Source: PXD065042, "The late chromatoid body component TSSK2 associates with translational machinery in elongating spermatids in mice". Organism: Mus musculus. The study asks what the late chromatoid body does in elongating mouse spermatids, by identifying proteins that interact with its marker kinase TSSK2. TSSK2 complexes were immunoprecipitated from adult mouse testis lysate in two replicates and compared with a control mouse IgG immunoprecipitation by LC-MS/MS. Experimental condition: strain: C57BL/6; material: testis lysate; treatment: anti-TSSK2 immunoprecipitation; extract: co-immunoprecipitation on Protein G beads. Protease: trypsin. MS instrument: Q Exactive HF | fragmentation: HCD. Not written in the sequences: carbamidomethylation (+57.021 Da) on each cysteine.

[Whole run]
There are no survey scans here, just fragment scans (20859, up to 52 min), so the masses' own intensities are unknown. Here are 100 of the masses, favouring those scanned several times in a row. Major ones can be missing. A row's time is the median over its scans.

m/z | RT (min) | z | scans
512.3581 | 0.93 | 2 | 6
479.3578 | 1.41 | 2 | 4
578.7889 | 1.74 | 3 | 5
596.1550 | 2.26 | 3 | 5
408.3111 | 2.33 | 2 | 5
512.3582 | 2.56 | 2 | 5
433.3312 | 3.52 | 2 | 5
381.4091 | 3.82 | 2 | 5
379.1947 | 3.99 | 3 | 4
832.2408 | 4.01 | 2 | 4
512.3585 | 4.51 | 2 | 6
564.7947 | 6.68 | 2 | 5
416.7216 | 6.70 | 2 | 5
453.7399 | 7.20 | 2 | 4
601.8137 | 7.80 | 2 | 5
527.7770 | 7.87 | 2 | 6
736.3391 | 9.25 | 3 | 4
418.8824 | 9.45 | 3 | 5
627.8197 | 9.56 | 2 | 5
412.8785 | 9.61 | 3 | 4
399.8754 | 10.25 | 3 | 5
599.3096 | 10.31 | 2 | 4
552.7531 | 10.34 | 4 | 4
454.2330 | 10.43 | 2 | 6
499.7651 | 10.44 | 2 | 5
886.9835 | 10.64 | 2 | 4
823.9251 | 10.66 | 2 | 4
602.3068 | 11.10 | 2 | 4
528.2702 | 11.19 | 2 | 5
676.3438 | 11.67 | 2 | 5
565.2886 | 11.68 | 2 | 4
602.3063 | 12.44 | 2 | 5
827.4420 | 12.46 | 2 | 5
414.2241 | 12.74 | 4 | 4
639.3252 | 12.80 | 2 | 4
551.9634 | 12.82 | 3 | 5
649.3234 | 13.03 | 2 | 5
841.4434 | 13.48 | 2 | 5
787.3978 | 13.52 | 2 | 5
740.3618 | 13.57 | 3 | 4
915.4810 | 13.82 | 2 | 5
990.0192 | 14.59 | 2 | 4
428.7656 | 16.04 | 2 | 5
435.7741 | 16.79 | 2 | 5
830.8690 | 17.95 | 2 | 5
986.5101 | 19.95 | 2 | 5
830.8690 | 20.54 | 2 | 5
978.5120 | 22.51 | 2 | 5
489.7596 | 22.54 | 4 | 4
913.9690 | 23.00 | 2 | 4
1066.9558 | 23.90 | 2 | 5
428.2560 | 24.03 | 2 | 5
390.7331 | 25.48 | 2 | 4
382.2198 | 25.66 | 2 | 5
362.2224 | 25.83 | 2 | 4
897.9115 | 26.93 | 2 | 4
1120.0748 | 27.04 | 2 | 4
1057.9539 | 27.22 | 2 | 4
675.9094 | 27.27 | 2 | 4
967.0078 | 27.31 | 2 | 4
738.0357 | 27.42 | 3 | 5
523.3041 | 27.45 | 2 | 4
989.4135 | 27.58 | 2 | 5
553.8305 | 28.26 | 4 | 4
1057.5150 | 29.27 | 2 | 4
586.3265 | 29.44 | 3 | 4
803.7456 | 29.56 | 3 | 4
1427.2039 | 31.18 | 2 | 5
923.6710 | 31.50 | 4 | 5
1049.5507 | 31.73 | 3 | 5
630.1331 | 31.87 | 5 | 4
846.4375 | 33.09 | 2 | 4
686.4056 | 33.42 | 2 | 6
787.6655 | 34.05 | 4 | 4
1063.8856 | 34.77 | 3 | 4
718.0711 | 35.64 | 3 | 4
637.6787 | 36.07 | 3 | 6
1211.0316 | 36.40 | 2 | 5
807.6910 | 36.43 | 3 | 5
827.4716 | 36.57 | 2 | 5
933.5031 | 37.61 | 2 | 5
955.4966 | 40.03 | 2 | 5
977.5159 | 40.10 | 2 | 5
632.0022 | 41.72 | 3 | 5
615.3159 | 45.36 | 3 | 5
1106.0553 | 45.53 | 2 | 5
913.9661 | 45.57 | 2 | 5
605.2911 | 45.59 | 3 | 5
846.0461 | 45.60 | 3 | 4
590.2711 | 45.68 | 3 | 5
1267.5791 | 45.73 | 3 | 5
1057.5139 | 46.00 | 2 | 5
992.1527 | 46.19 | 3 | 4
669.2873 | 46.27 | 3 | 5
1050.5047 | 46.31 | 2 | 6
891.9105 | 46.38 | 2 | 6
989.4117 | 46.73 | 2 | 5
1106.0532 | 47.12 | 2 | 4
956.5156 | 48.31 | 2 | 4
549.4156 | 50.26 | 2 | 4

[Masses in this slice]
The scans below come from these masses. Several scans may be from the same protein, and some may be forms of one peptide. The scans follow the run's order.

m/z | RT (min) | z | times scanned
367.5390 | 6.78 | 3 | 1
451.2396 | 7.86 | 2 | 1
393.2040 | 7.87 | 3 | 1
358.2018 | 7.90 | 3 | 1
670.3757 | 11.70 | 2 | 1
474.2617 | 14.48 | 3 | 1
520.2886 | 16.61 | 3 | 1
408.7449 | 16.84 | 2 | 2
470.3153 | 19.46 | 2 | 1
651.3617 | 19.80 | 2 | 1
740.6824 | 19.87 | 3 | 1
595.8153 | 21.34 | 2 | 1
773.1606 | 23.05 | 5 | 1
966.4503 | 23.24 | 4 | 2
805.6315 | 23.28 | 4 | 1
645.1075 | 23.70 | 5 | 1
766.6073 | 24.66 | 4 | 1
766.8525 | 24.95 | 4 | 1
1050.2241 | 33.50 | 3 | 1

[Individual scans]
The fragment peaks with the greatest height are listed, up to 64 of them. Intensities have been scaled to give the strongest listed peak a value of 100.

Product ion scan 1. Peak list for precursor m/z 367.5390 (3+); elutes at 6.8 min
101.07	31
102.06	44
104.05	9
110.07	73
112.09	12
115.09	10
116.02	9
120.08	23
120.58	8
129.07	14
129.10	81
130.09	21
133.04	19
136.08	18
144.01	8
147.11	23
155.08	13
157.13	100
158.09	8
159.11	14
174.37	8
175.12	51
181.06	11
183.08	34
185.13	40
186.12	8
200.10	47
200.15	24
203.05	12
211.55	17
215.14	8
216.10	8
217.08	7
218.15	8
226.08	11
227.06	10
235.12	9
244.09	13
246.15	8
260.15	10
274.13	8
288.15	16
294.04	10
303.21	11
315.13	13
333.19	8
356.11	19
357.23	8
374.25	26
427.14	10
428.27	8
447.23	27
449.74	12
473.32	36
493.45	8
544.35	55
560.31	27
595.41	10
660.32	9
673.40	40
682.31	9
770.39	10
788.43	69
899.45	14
Interpreted peaks: {"147.11": "y1 +K", "218.15": "y2 +A", "374.25": "y3 +R", "473.32": "y4 +V", "544.35": "y5 +A", "673.40": "y6 +E", "788.43": "y7 +D", "185.13": "b2 +LA", "129.10": "y1-H2O", "130.09": "y1-NH3", "357.23": "y3-NH3", "899.45": "y8-NH3", "449.74": "y8-H2O++", "157.13": "a2", "315.13": "internal AQD", "101.07": "imm. Q", "102.06": "imm. E", "112.09": "imm. R-NH3"}
Call: LAQDEAVRAK (near certain)

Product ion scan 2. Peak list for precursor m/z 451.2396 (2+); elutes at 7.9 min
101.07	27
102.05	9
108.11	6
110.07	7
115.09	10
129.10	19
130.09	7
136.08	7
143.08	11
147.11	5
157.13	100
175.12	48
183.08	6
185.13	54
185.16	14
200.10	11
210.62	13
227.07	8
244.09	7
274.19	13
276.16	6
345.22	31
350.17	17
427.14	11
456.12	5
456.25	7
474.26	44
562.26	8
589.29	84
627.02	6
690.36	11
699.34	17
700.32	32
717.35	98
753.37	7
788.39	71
Against scan 1, the neutral mass is about 199.13 Da lighter. Shared peaks include that scan's b2. Shifted by that mass: scan 1's y3 to 175.12 (y1 here), y4 to 274.19 (y2 here), y5 to 345.22 (y3 here), y6 to 474.26 (y4 here), y7 to 589.29 (y5 here).
Interpreted peaks: {"175.12": "y1 +R", "274.19": "y2 +V", "345.22": "y3 +A", "474.26": "y4 +E", "589.29": "y5 +D", "717.35": "y6 +Q", "788.39": "y7 +A", "185.13": "b2 +LA", "456.25": "y4-H2O", "699.34": "y6-H2O", "700.32": "y6-NH3", "350.17": "y6-H2O++", "157.13": "a2", "200.10": "internal AQ", "244.09": "internal QD", "101.07": "imm. Q", "102.05": "imm. E"}
Call: LAQDEAVR (near certain)

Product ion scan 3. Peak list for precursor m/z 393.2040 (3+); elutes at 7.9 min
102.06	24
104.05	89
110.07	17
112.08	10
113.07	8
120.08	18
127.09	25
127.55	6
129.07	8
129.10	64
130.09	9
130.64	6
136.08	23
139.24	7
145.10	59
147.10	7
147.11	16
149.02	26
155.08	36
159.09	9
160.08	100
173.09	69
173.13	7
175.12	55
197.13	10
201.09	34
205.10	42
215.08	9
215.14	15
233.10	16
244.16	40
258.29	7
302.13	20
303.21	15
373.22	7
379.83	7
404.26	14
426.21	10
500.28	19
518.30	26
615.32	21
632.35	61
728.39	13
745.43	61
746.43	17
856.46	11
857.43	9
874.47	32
Interpreted peaks: {"175.12": "y1 +R", "303.21": "y2 +K", "404.26": "y3 +T", "518.30": "y4 +N", "632.35": "y5 +N", "745.43": "y6 +L", "373.22": "y6++", "874.47": "y7 +E", "233.10": "b2 +MT", "615.32": "y5-NH3", "728.39": "y6-NH3", "856.46": "y7-H2O", "857.43": "y7-NH3", "215.08": "b2-H2O", "205.10": "a2", "302.13": "internal TAE", "102.06": "imm. E", "104.05": "imm. M"}
Call: MTAELNNTKR (near certain)

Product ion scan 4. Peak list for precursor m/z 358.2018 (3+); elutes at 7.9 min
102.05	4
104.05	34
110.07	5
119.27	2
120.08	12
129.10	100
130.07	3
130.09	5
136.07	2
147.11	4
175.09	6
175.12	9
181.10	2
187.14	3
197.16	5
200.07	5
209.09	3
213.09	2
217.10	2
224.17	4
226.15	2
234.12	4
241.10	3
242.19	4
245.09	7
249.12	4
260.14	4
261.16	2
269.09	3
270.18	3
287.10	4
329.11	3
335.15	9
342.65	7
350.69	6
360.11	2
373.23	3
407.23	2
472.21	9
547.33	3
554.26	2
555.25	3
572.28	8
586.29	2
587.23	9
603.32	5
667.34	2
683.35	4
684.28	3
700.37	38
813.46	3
Interpreted peaks: {"147.11": "y1 +K", "261.16": "y2 +N", "603.32": "y5 +GRE", "700.37": "y6 +P", "350.69": "y6++", "813.46": "y7 +L", "407.23": "y7++", "260.14": "b2 +MK", "373.23": "b3 +L", "129.10": "y1-H2O", "130.09": "y1-NH3", "586.29": "y5-NH3", "683.35": "y6-NH3", "554.26": "internal PGREN", "102.05": "imm. E", "104.05": "imm. M"}
Call: MKLPGRENK (near certain)

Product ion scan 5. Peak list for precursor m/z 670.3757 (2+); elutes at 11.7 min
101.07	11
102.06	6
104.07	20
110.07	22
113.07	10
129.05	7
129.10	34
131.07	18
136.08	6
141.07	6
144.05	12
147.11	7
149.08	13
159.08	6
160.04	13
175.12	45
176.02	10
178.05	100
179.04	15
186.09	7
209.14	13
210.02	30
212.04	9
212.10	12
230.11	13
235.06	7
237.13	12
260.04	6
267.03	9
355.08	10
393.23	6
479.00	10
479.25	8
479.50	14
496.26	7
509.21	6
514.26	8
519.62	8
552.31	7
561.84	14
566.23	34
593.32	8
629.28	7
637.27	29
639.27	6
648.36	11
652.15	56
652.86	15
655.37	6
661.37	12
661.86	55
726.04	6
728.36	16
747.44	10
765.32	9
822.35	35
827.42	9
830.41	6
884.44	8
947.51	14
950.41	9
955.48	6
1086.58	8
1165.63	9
Interpreted peaks: {"175.12": "y1 +R", "747.44": "y7", "947.51": "y9 +AE", "552.31": "y10++ +R", "237.13": "b2 +HV", "393.23": "b3 +R", "593.32": "b5 +AE", "1165.63": "b11", "1086.58": "y10-NH3", "209.14": "a2", "661.37": "precursor-H2O++", "661.86": "precursor-NH3++", "102.06": "imm. E", "110.07": "imm. H"}
Call: HVRAEALSSTLR (very likely)
Probable second peptide in the scan: DGNKVDVVGATQGQAGSCSR [z=3] - y4 509.21, b5 514.26, y5 566.23, y6 637.27, b7 728.36, y8 822.35, b8 827.42, b9 884.44, y9 950.41

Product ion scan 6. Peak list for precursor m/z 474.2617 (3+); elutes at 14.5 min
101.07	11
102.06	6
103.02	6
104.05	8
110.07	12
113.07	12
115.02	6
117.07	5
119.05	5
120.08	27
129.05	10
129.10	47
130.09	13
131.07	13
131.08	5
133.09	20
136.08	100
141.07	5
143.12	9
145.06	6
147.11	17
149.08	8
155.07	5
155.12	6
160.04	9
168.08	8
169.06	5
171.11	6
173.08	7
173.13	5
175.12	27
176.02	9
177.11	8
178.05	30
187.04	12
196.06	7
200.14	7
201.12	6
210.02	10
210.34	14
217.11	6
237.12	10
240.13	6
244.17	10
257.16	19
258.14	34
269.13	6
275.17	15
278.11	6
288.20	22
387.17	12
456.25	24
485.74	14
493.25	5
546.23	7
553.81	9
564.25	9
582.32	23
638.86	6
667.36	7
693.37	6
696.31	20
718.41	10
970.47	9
Interpreted peaks: {"175.12": "y1 +R", "288.20": "y2 +L", "553.81": "y9++", "582.32": "y10++ +G", "638.86": "y11++ +L", "667.36": "y12++ +G", "145.06": "b2 +SG", "258.14": "b3 +L", "240.13": "b3-H2O", "117.07": "a2", "102.06": "imm. E", "110.07": "imm. H"}
Call: SGLGPHRDLAELR (near certain)

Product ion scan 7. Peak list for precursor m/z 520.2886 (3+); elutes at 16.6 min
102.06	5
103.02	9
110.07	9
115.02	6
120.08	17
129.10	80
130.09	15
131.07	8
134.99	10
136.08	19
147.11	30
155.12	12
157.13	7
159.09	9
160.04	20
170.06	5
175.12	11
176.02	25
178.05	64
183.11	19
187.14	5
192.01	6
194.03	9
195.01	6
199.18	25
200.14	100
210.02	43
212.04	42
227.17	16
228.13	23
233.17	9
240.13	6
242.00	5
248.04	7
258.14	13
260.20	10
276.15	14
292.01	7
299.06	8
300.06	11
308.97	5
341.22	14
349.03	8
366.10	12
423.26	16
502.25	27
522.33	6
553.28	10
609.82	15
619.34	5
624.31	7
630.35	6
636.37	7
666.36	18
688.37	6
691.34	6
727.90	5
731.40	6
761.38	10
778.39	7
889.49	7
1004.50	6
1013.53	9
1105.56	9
Interpreted peaks: {"147.11": "y1 +K", "276.15": "y2 +E", "502.25": "y4 +PE", "630.35": "y5 +K", "761.38": "y6 +M", "889.49": "y7 +K", "1004.50": "y8 +D", "1105.56": "y9 +T", "553.28": "y9++", "609.82": "y10++ +L", "666.36": "y11++ +L", "228.13": "b2 +NL", "341.22": "b3 +L", "129.10": "y1-H2O", "130.09": "y1-NH3", "258.14": "y2-H2O", "200.14": "a2", "102.06": "imm. E"}
Call: NLLLTDKMKPEEK (near certain)

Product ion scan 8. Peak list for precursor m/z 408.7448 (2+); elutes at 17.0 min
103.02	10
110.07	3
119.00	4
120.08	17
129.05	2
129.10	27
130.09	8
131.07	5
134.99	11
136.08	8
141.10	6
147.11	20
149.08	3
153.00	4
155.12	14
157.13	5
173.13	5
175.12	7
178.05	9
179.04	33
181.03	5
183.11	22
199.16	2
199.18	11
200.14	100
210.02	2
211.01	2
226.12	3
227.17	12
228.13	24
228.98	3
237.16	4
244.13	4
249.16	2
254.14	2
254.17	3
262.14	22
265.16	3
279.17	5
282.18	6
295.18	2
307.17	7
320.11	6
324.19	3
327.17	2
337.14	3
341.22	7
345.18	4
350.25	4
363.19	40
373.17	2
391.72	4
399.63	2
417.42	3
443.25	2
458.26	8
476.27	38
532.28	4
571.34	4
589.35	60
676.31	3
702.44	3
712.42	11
Against scan 7, this peptide measures about 742.37 Da lighter. Shared peaks include that scan's b2, b3 and y1. Shifted by that mass, divided by the ion's charge: scan 7's y8 to 262.14 (y2 here), y9 to 363.19 (y3 here), y11++ to 295.18 (y5++ here).
Interpreted peaks: {"147.11": "y1 +K", "262.14": "y2 +D", "363.19": "y3 +T", "476.27": "y4 +L", "589.35": "y5 +L", "295.18": "y5++", "702.44": "y6 +L", "228.13": "b2 +NL", "341.22": "b3 +L", "129.10": "y1-H2O", "130.09": "y1-NH3", "244.13": "y2-H2O", "345.18": "y3-H2O", "458.26": "y4-H2O", "571.34": "y5-H2O", "324.19": "b3-NH3", "200.14": "a2", "199.18": "internal LL-CO", "227.17": "internal LL", "443.25": "internal LLTD"}
Call: NLLLTDK (near certain)

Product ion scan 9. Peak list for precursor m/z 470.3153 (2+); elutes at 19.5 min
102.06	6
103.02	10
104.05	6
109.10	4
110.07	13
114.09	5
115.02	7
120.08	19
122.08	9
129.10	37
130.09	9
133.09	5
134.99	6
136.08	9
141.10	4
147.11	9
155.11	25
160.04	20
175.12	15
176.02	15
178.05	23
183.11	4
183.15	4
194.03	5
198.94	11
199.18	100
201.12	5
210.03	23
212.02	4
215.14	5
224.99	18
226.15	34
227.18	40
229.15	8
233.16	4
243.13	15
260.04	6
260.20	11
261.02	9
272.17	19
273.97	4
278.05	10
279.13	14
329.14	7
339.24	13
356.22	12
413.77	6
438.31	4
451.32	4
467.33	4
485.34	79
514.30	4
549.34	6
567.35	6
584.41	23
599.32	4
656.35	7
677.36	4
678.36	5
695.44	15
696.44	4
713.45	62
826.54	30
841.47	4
Interpreted peaks: {"147.11": "y1 +K", "260.20": "y2 +L", "485.34": "y4 +PK", "584.41": "y5 +V", "713.45": "y6 +E", "826.54": "y7 +L", "413.77": "y7++", "227.18": "b2 +IL", "356.22": "b3 +E", "129.10": "y1-H2O", "130.09": "y1-NH3", "467.33": "y4-H2O", "695.44": "y6-H2O", "199.18": "a2", "215.14": "internal LE-CO", "226.15": "internal PK", "243.13": "internal LE", "339.24": "internal PKL", "438.31": "internal VPKL", "102.06": "imm. E"}
Call: ILEVPKLK (near certain)

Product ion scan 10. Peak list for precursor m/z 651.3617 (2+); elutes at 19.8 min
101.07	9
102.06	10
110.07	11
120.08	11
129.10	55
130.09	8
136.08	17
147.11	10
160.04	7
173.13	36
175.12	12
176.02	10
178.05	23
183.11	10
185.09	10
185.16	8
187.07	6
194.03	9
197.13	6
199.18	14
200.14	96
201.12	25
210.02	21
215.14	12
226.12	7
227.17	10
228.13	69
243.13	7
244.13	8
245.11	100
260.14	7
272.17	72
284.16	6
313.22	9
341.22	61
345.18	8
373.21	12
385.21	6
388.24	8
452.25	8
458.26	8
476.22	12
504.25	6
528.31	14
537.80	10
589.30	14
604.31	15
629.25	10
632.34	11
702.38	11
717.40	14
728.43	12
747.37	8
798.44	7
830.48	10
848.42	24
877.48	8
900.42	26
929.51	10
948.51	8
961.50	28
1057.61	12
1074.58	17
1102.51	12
Relative to scan 7, the neutral mass is about 257.14 Da lighter. Recurring here: that scan's b2 and b3. Moved by the same mass: that scan's y4 to 245.11 (y2 here), y5 to 373.21 (y3 here), y6 to 504.25 (y4 here), y7 to 632.34 (y5 here), y8 to 747.37 (y6 here).
Interpreted peaks: {"245.11": "y2 +PE", "373.21": "y3 +K", "504.25": "y4 +M", "632.34": "y5 +K", "747.37": "y6 +D", "848.42": "y7 +T", "961.50": "y8 +L", "1074.58": "y9 +L", "537.80": "y9++", "228.13": "b2 +NL", "341.22": "b3 +L", "929.51": "b8", "1057.61": "b9 +K", "200.14": "a2", "313.22": "a3", "197.13": "internal LT-H2O", "199.18": "internal LL-CO", "215.14": "internal LT", "227.17": "internal LL", "244.13": "internal DK", "260.14": "internal KM", "345.18": "internal TDK", "388.24": "internal KMK", "458.26": "internal LTDK", "476.22": "internal TDKM", "102.06": "imm. E"}
Call: NLLLTDKMKPE (near certain)

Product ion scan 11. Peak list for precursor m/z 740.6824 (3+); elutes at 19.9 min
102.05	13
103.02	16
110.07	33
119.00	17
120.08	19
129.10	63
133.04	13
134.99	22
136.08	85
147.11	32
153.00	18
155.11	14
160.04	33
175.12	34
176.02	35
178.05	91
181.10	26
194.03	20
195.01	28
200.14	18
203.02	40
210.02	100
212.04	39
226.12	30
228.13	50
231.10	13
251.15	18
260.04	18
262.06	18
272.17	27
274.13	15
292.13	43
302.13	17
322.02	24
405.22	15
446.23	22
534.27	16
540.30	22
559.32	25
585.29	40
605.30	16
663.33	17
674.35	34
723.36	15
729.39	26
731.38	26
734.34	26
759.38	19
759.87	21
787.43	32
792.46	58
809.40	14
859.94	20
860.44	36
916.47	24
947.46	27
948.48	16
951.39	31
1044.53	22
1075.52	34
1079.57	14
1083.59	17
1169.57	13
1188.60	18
Interpreted peaks: {"175.12": "y1 +R", "272.17": "y2 +P", "446.23": "y4 +SS", "559.32": "y5 +L", "674.35": "y6 +D", "787.43": "y7 +L", "916.47": "y8 +E", "1044.53": "y9 +Q", "534.27": "b4", "605.30": "b5 +A", "734.34": "b6 +E", "951.39": "b8 +CG", "102.05": "imm. E", "133.04": "imm. C(cam)", "136.08": "imm. Y"}
Call: YRDVAECGPQQELDLSSPR (near certain)

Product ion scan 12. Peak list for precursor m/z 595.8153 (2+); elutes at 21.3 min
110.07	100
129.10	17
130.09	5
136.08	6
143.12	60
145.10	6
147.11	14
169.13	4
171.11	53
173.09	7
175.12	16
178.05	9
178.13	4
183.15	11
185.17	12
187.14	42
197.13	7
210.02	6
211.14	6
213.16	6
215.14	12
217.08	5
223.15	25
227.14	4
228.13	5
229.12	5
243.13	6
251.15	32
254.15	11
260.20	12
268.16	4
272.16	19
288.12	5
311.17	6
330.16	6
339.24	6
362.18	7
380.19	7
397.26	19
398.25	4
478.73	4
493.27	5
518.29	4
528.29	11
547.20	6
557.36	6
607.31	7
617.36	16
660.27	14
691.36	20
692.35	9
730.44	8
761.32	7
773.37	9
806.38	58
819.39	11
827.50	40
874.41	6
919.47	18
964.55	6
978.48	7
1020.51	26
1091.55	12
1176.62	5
Interpreted peaks: {"147.11": "y1 +K", "260.20": "y2 +L", "397.26": "y3 +H", "528.29": "y4 +M", "691.36": "y5 +Y", "806.38": "y6 +D", "919.47": "y7 +L", "1020.51": "y8 +T", "1091.55": "y9 +A", "171.11": "b2 +VA", "272.16": "b3 +T", "129.10": "y1-H2O", "130.09": "y1-NH3", "254.15": "b3-H2O", "143.12": "a2", "145.10": "internal AT-CO", "173.09": "internal AT", "187.14": "internal TL-CO", "197.13": "internal TL-H2O", "215.14": "internal TL", "229.12": "internal LD", "330.16": "internal TLD", "547.20": "internal DYMH", "110.07": "imm. H", "136.08": "imm. Y"}
Call: VATLDYMHLK (near certain)
Probable second peptide in the scan: HLEINPDHPIVETLR [z=3] - y1 175.12, b2 251.15, b3 380.19, b4 493.27, y4 518.29, y5 617.36, y6 730.44, y7 827.50, y8 964.55

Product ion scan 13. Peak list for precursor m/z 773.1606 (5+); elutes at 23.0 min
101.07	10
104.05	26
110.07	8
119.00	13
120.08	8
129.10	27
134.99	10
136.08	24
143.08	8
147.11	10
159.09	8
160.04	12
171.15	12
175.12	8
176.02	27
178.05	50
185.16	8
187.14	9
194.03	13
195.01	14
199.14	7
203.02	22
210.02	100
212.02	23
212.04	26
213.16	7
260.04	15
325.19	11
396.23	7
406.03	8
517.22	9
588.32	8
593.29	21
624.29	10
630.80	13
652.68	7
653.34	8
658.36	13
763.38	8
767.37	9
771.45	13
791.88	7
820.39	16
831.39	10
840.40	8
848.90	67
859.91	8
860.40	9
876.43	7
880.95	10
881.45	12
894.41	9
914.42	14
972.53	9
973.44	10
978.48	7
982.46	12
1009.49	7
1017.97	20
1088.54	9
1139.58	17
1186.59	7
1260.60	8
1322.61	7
Interpreted peaks: {"517.22": "y5", "1139.58": "y11", "763.38": "y16++", "791.88": "y17++ +G", "820.39": "y18++ +G", "848.90": "y19++ +G", "914.42": "y20++ +M", "1322.61": "b11", "831.39": "b14++ +PLE", "859.91": "b15++ +G", "982.46": "b18++ +STG", "1017.97": "b19++ +A", "840.40": "y19-NH3++", "894.41": "b16-H2O++", "973.44": "b18-H2O++", "101.07": "imm. Q", "104.05": "imm. M", "110.07": "imm. H"}
Call: MCSLHDQLSHLPLEGSTGAMGGGSNGGAPPKRGSPGSEQ (very likely)

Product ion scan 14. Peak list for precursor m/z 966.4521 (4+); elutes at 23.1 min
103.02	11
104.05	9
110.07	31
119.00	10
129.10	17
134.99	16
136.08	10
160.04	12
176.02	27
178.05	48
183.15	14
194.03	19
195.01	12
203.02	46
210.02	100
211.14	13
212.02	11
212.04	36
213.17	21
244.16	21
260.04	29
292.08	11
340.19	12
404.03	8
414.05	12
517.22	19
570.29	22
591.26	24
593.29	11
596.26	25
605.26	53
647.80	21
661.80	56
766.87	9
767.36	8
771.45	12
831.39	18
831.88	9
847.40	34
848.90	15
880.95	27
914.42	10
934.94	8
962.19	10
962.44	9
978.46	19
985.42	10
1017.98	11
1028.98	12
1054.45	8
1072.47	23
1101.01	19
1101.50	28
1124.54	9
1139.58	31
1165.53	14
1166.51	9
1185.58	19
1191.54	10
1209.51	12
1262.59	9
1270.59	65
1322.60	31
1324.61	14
Interpreted peaks: {"517.22": "y5", "1139.58": "y11", "570.29": "y11++", "848.90": "y19++", "914.42": "y20++ +M", "978.46": "y22++ +GA", "1028.98": "y23++ +T", "1101.01": "y25++ +GS", "1165.53": "y26++ +E", "1270.59": "y28++ +PL", "847.40": "y28+++", "292.08": "b2 +MC", "985.42": "b8", "1072.47": "b9 +S", "1209.51": "b10 +H", "605.26": "b10++", "1322.60": "b11 +L", "661.80": "b11++", "766.87": "b13++ +PL", "831.39": "b14++ +E", "1017.98": "b19++", "1054.45": "b9-H2O", "596.26": "b10-H2O++", "183.15": "internal LP-CO", "211.14": "internal LP", "340.19": "internal PLE", "104.05": "imm. M", "110.07": "imm. H", "1101.50": "y25++ 13C"}
Call: MCSLHDQLSHLPLEGSTGAMGGGSNGGAPPKRGSPGSEQ via the M+1 peak (very likely)

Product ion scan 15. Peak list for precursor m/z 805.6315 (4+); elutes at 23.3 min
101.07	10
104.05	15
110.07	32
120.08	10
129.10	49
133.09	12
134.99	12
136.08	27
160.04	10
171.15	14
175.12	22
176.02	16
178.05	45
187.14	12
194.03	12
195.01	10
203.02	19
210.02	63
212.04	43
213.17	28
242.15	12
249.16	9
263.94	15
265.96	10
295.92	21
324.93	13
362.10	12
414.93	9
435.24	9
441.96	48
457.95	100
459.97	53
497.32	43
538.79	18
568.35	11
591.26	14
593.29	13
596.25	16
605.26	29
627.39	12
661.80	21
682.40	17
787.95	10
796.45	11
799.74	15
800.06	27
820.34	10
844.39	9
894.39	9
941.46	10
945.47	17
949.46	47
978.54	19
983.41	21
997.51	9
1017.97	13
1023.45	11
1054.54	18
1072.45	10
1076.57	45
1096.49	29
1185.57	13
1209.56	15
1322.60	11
Relative to scan 13, this peptide measures about 642.27 Da lighter. The peaks in common include scan 13's b11 and b19++. Shifted by that mass, divided by the ion's charge: scan 13's y11 to 497.32 (y4 here), y20++ to 593.29 (y13++ here).
Interpreted peaks: {"175.12": "y1 +R", "497.32": "y4 +PPK", "249.16": "y4++", "568.35": "y5 +A", "682.40": "y7 +GG", "796.45": "y8 +N", "997.51": "y11 +GGS", "1054.54": "y12 +G", "1185.57": "y13 +M", "593.29": "y13++", "844.39": "y19++", "949.46": "y21++ +PL", "1072.45": "b9", "605.26": "b10++ +H", "1322.60": "b11 +L", "661.80": "b11++", "1017.97": "b19++", "596.25": "b10-H2O++", "435.24": "internal SHLP", "101.07": "imm. Q", "104.05": "imm. M", "110.07": "imm. H"}
Call: MCSLHDQLSHLPLEGSTGAMGGGSNGGAPPKR (very likely)

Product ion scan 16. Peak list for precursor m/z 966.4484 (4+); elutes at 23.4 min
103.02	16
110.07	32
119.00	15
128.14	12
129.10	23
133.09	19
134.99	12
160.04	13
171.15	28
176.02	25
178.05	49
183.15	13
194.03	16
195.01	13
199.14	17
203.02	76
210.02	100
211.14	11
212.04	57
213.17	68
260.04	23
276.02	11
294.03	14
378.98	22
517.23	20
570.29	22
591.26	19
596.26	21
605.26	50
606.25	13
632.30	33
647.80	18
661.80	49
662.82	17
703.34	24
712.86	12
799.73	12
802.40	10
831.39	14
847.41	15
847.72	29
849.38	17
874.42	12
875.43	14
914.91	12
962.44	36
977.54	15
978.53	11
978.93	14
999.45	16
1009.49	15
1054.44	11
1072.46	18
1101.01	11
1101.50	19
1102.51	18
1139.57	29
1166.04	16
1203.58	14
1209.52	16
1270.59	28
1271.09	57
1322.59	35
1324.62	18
Relative to scan 13, the neutral mass is about 1.00 Da heavier. Shared peaks include scan 13's b11, b14++, y5 and y11. Shifted by that mass, divided by the ion's charge: that scan's y19++ to 849.38, y20++ to 914.91.
Interpreted peaks: {"517.23": "y5", "1139.57": "y11", "570.29": "y11++", "849.38": "y19++", "914.91": "y20++ +M", "978.93": "y22++ +GA", "1101.50": "y25++ +GST", "1166.04": "y26++ +E", "1271.09": "y28++ +PL", "847.72": "y28+++", "1072.46": "b9", "1209.52": "b10 +H", "605.26": "b10++", "1322.59": "b11 +L", "661.80": "b11++", "831.39": "b14++ +PLE", "1054.44": "b9-H2O", "596.26": "b10-H2O++", "110.07": "imm. H"}
Call: MCSLHDQLSHLPLEGSTGAMGGGSN[+0.9840]GGAPPKRGSPGSEQ (likely); MCSLHDQLSHLPLEGSTGAMGGGSNGGAPPKRGSPGSEQ via the M+1 peak (long shot)
Either deamidation, or the instrument picked a heavier isotope.

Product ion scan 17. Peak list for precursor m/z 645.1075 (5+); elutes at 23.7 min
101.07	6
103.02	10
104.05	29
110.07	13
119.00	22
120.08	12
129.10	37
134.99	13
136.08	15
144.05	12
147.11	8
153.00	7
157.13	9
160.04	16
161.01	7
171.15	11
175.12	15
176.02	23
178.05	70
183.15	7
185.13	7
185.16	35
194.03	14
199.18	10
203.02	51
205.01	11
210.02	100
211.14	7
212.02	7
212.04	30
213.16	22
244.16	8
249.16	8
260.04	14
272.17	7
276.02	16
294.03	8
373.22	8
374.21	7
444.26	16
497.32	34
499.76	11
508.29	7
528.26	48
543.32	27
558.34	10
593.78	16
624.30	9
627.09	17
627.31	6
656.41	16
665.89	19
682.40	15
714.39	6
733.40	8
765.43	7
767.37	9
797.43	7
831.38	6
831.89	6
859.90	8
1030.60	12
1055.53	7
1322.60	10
Interpreted peaks: {"175.12": "y1 +R", "497.32": "y4 +PPK", "249.16": "y4++", "682.40": "y7 +GGA", "797.43": "y8 +N[+0.9840]", "499.76": "y11++ +GGS", "1055.53": "y12 +G", "528.26": "y12++", "593.78": "y13++ +M", "1322.60": "b11", "831.38": "b14++ +PLE", "859.90": "b15++ +G", "101.07": "imm. Q", "104.05": "imm. M", "110.07": "imm. H"}
Call: MCSLHDQLSHLPLEGSTGAMGGGSN[+0.9840]GGAPPKR via the M+1 peak (likely)

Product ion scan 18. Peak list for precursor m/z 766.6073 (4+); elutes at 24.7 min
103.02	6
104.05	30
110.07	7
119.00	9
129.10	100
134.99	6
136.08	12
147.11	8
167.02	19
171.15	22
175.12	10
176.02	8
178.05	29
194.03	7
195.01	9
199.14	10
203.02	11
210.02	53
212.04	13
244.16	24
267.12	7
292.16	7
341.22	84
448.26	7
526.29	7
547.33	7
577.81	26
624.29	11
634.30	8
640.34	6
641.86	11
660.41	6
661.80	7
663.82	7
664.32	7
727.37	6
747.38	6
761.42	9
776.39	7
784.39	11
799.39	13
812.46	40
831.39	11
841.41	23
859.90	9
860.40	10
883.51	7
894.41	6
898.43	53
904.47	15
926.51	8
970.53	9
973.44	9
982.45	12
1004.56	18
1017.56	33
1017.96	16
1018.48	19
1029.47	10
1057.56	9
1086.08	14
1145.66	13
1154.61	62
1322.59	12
Compared with scan 15, this peptide measures about 156.10 Da lighter. The peaks in common include scan 15's b11, b11++ and b19++. Shifted by that mass: scan 15's y4 to 341.22 (y3 here), y7 to 526.29 (y6 here), y8 to 640.34 (y7 here), y11 to 841.41 (y10 here), y12 to 898.43 (y11 here).
Interpreted peaks: {"147.11": "y1 +K", "244.16": "y2 +P", "341.22": "y3 +P", "526.29": "y6 +GGA", "640.34": "y7 +N", "727.37": "y8 +S", "784.39": "y9 +G", "841.41": "y10 +G", "898.43": "y11 +G", "1029.47": "y12 +M", "1322.59": "b11", "661.80": "b11++", "831.39": "b14++ +PLE", "859.90": "b15++ +G", "982.45": "b18++ +STG", "1017.96": "b19++ +A", "129.10": "y1-H2O", "894.41": "b16-H2O++", "973.44": "b18-H2O++", "104.05": "imm. M", "110.07": "imm. H", "860.40": "b15++ 13C"}
Call: MCSLHDQLSHLPLEGSTGAMGGGSNGGAPPK (very likely)

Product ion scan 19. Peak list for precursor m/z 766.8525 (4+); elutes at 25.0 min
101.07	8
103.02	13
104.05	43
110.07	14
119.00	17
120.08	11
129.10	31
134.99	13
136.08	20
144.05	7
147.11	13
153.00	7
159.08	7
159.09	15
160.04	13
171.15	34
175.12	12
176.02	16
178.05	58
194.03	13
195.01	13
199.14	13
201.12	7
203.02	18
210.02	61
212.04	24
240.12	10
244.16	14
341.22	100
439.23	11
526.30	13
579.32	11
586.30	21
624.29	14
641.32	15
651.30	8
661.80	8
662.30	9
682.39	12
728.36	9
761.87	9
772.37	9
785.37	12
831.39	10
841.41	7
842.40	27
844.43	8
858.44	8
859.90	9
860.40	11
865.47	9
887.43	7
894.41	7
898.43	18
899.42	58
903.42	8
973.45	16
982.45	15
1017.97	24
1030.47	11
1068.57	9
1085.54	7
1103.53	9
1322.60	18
Relative to scan 18, this peptide measures about 0.98 Da heavier. Recurring here: that scan's b14++, b15++, b18++, b19++, y1, y2, y3 and y6. Moved by the same mass: that scan's y7 to 641.32, y8 to 728.36, y9 to 785.37, y10 to 842.40, y11 to 899.42.
Interpreted peaks: {"147.11": "y1 +K", "244.16": "y2 +P", "341.22": "y3 +P", "526.30": "y6 +GGA", "641.32": "y7 +N[+0.9840]", "728.36": "y8 +S", "785.37": "y9 +G", "842.40": "y10 +G", "899.42": "y11 +G", "1322.60": "b11", "661.80": "b11++", "831.39": "b14++ +PLE", "859.90": "b15++ +G", "903.42": "b16++ +S", "982.45": "b18++ +TG", "1017.97": "b19++ +A", "129.10": "y1-H2O", "624.29": "y7-NH3", "894.41": "b16-H2O++", "159.08": "internal TG", "201.12": "internal SL", "101.07": "imm. Q", "104.05": "imm. M", "110.07": "imm. H", "662.30": "b11++ 13C", "860.40": "b15++ 13C"}
Call: MCSLHDQLSHLPLEGSTGAMGGGSN[+0.9840]GGAPPK (near certain)

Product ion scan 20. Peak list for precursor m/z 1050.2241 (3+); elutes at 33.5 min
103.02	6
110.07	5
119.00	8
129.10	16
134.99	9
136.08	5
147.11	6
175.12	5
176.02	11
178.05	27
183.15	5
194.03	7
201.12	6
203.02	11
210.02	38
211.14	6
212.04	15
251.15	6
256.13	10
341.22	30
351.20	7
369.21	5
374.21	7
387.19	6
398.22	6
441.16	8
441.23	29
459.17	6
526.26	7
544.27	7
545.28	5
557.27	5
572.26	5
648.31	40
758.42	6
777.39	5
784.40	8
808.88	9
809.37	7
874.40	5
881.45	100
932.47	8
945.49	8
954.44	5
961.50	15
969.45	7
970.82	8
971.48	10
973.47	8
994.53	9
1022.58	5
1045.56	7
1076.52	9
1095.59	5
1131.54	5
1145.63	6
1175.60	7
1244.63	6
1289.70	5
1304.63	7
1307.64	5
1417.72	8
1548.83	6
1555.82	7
Interpreted peaks: {"175.12": "y1 +R", "784.40": "y6", "881.45": "y7 +P", "441.23": "y7++", "994.53": "y8 +L", "1095.59": "y9 +T", "1555.82": "y13", "459.17": "b4", "572.26": "b5 +L", "954.44": "b9", "441.16": "b4-H2O", "201.12": "a2", "374.21": "internal PLY", "136.08": "imm. Y"}
Call: EVDDLGPEVGDIKIIPLYSTLPPQQQQR (very likely)

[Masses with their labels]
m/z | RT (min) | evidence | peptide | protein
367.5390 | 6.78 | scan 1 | LAQDEAVRAK | Tsks
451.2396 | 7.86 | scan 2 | LAQDEAVR | Tsks
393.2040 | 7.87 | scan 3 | MTAELNNTKR | Cep72
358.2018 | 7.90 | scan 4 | MKLPGRENK | Rpl18
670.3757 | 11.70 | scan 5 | HVRAEALSSTLR | Tsks
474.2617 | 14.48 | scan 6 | SGLGPHRDLAELR | Cep72
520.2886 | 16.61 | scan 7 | NLLLTDKMKPEEK | Tsks
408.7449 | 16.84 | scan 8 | NLLLTDK | Tsks
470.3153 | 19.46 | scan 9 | ILEVPKLK | Rpl18
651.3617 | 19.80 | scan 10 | NLLLTDKMKPE | Tsks
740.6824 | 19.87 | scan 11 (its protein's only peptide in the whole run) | YRDVAECGPQQELDLSSPR | Mcmbp (rests on one peptide)
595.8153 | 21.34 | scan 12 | VATLDYMHLK | Tsks
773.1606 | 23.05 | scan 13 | MCSLHDQLSHLPLEGSTGAMGGGSNGGAPPKRGSPGSEQ | Tsks
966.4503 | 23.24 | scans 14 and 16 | MCSLHDQLSHLPLEGSTGAMGGGSNGGAPPKRGSPGSEQ via the M+1 peak | Tsks
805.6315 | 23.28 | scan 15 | MCSLHDQLSHLPLEGSTGAMGGGSNGGAPPKR | Tsks
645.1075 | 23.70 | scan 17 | MCSLHDQLSHLPLEGSTGAMGGGSN[+0.9840]GGAPPKR via the M+1 peak (uncertain) | Tsks, if the peptide is right
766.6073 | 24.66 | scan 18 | MCSLHDQLSHLPLEGSTGAMGGGSNGGAPPK | Tsks
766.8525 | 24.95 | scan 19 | MCSLHDQLSHLPLEGSTGAMGGGSN[+0.9840]GGAPPK | Tsks
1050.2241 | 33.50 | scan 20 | EVDDLGPEVGDIKIIPLYSTLPPQQQQR | Dhx15

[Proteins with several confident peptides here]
- Scans 1, 2, 5, 7, 8, 10, 12, 13, 14, 15, 18 and 19: 10 peptides of Testis-specific serine kinase substrate (Tsks, O54887). These scans cover residues 502-585 of its 585 residues. Scans 16 and 17 may belong here too.
- Scans 3 and 6: 2 peptides of Centrosomal protein of 72 kDa (Cep72, Q9D3R3). These scans cover residues 18-30 and 501-510 of its 646 residues.
- Scans 4 and 9: 2 peptides of Large ribosomal subunit protein eL18 (Rpl18, P35980). These scans cover residues 70-78 and 92-99 of its 188 residues.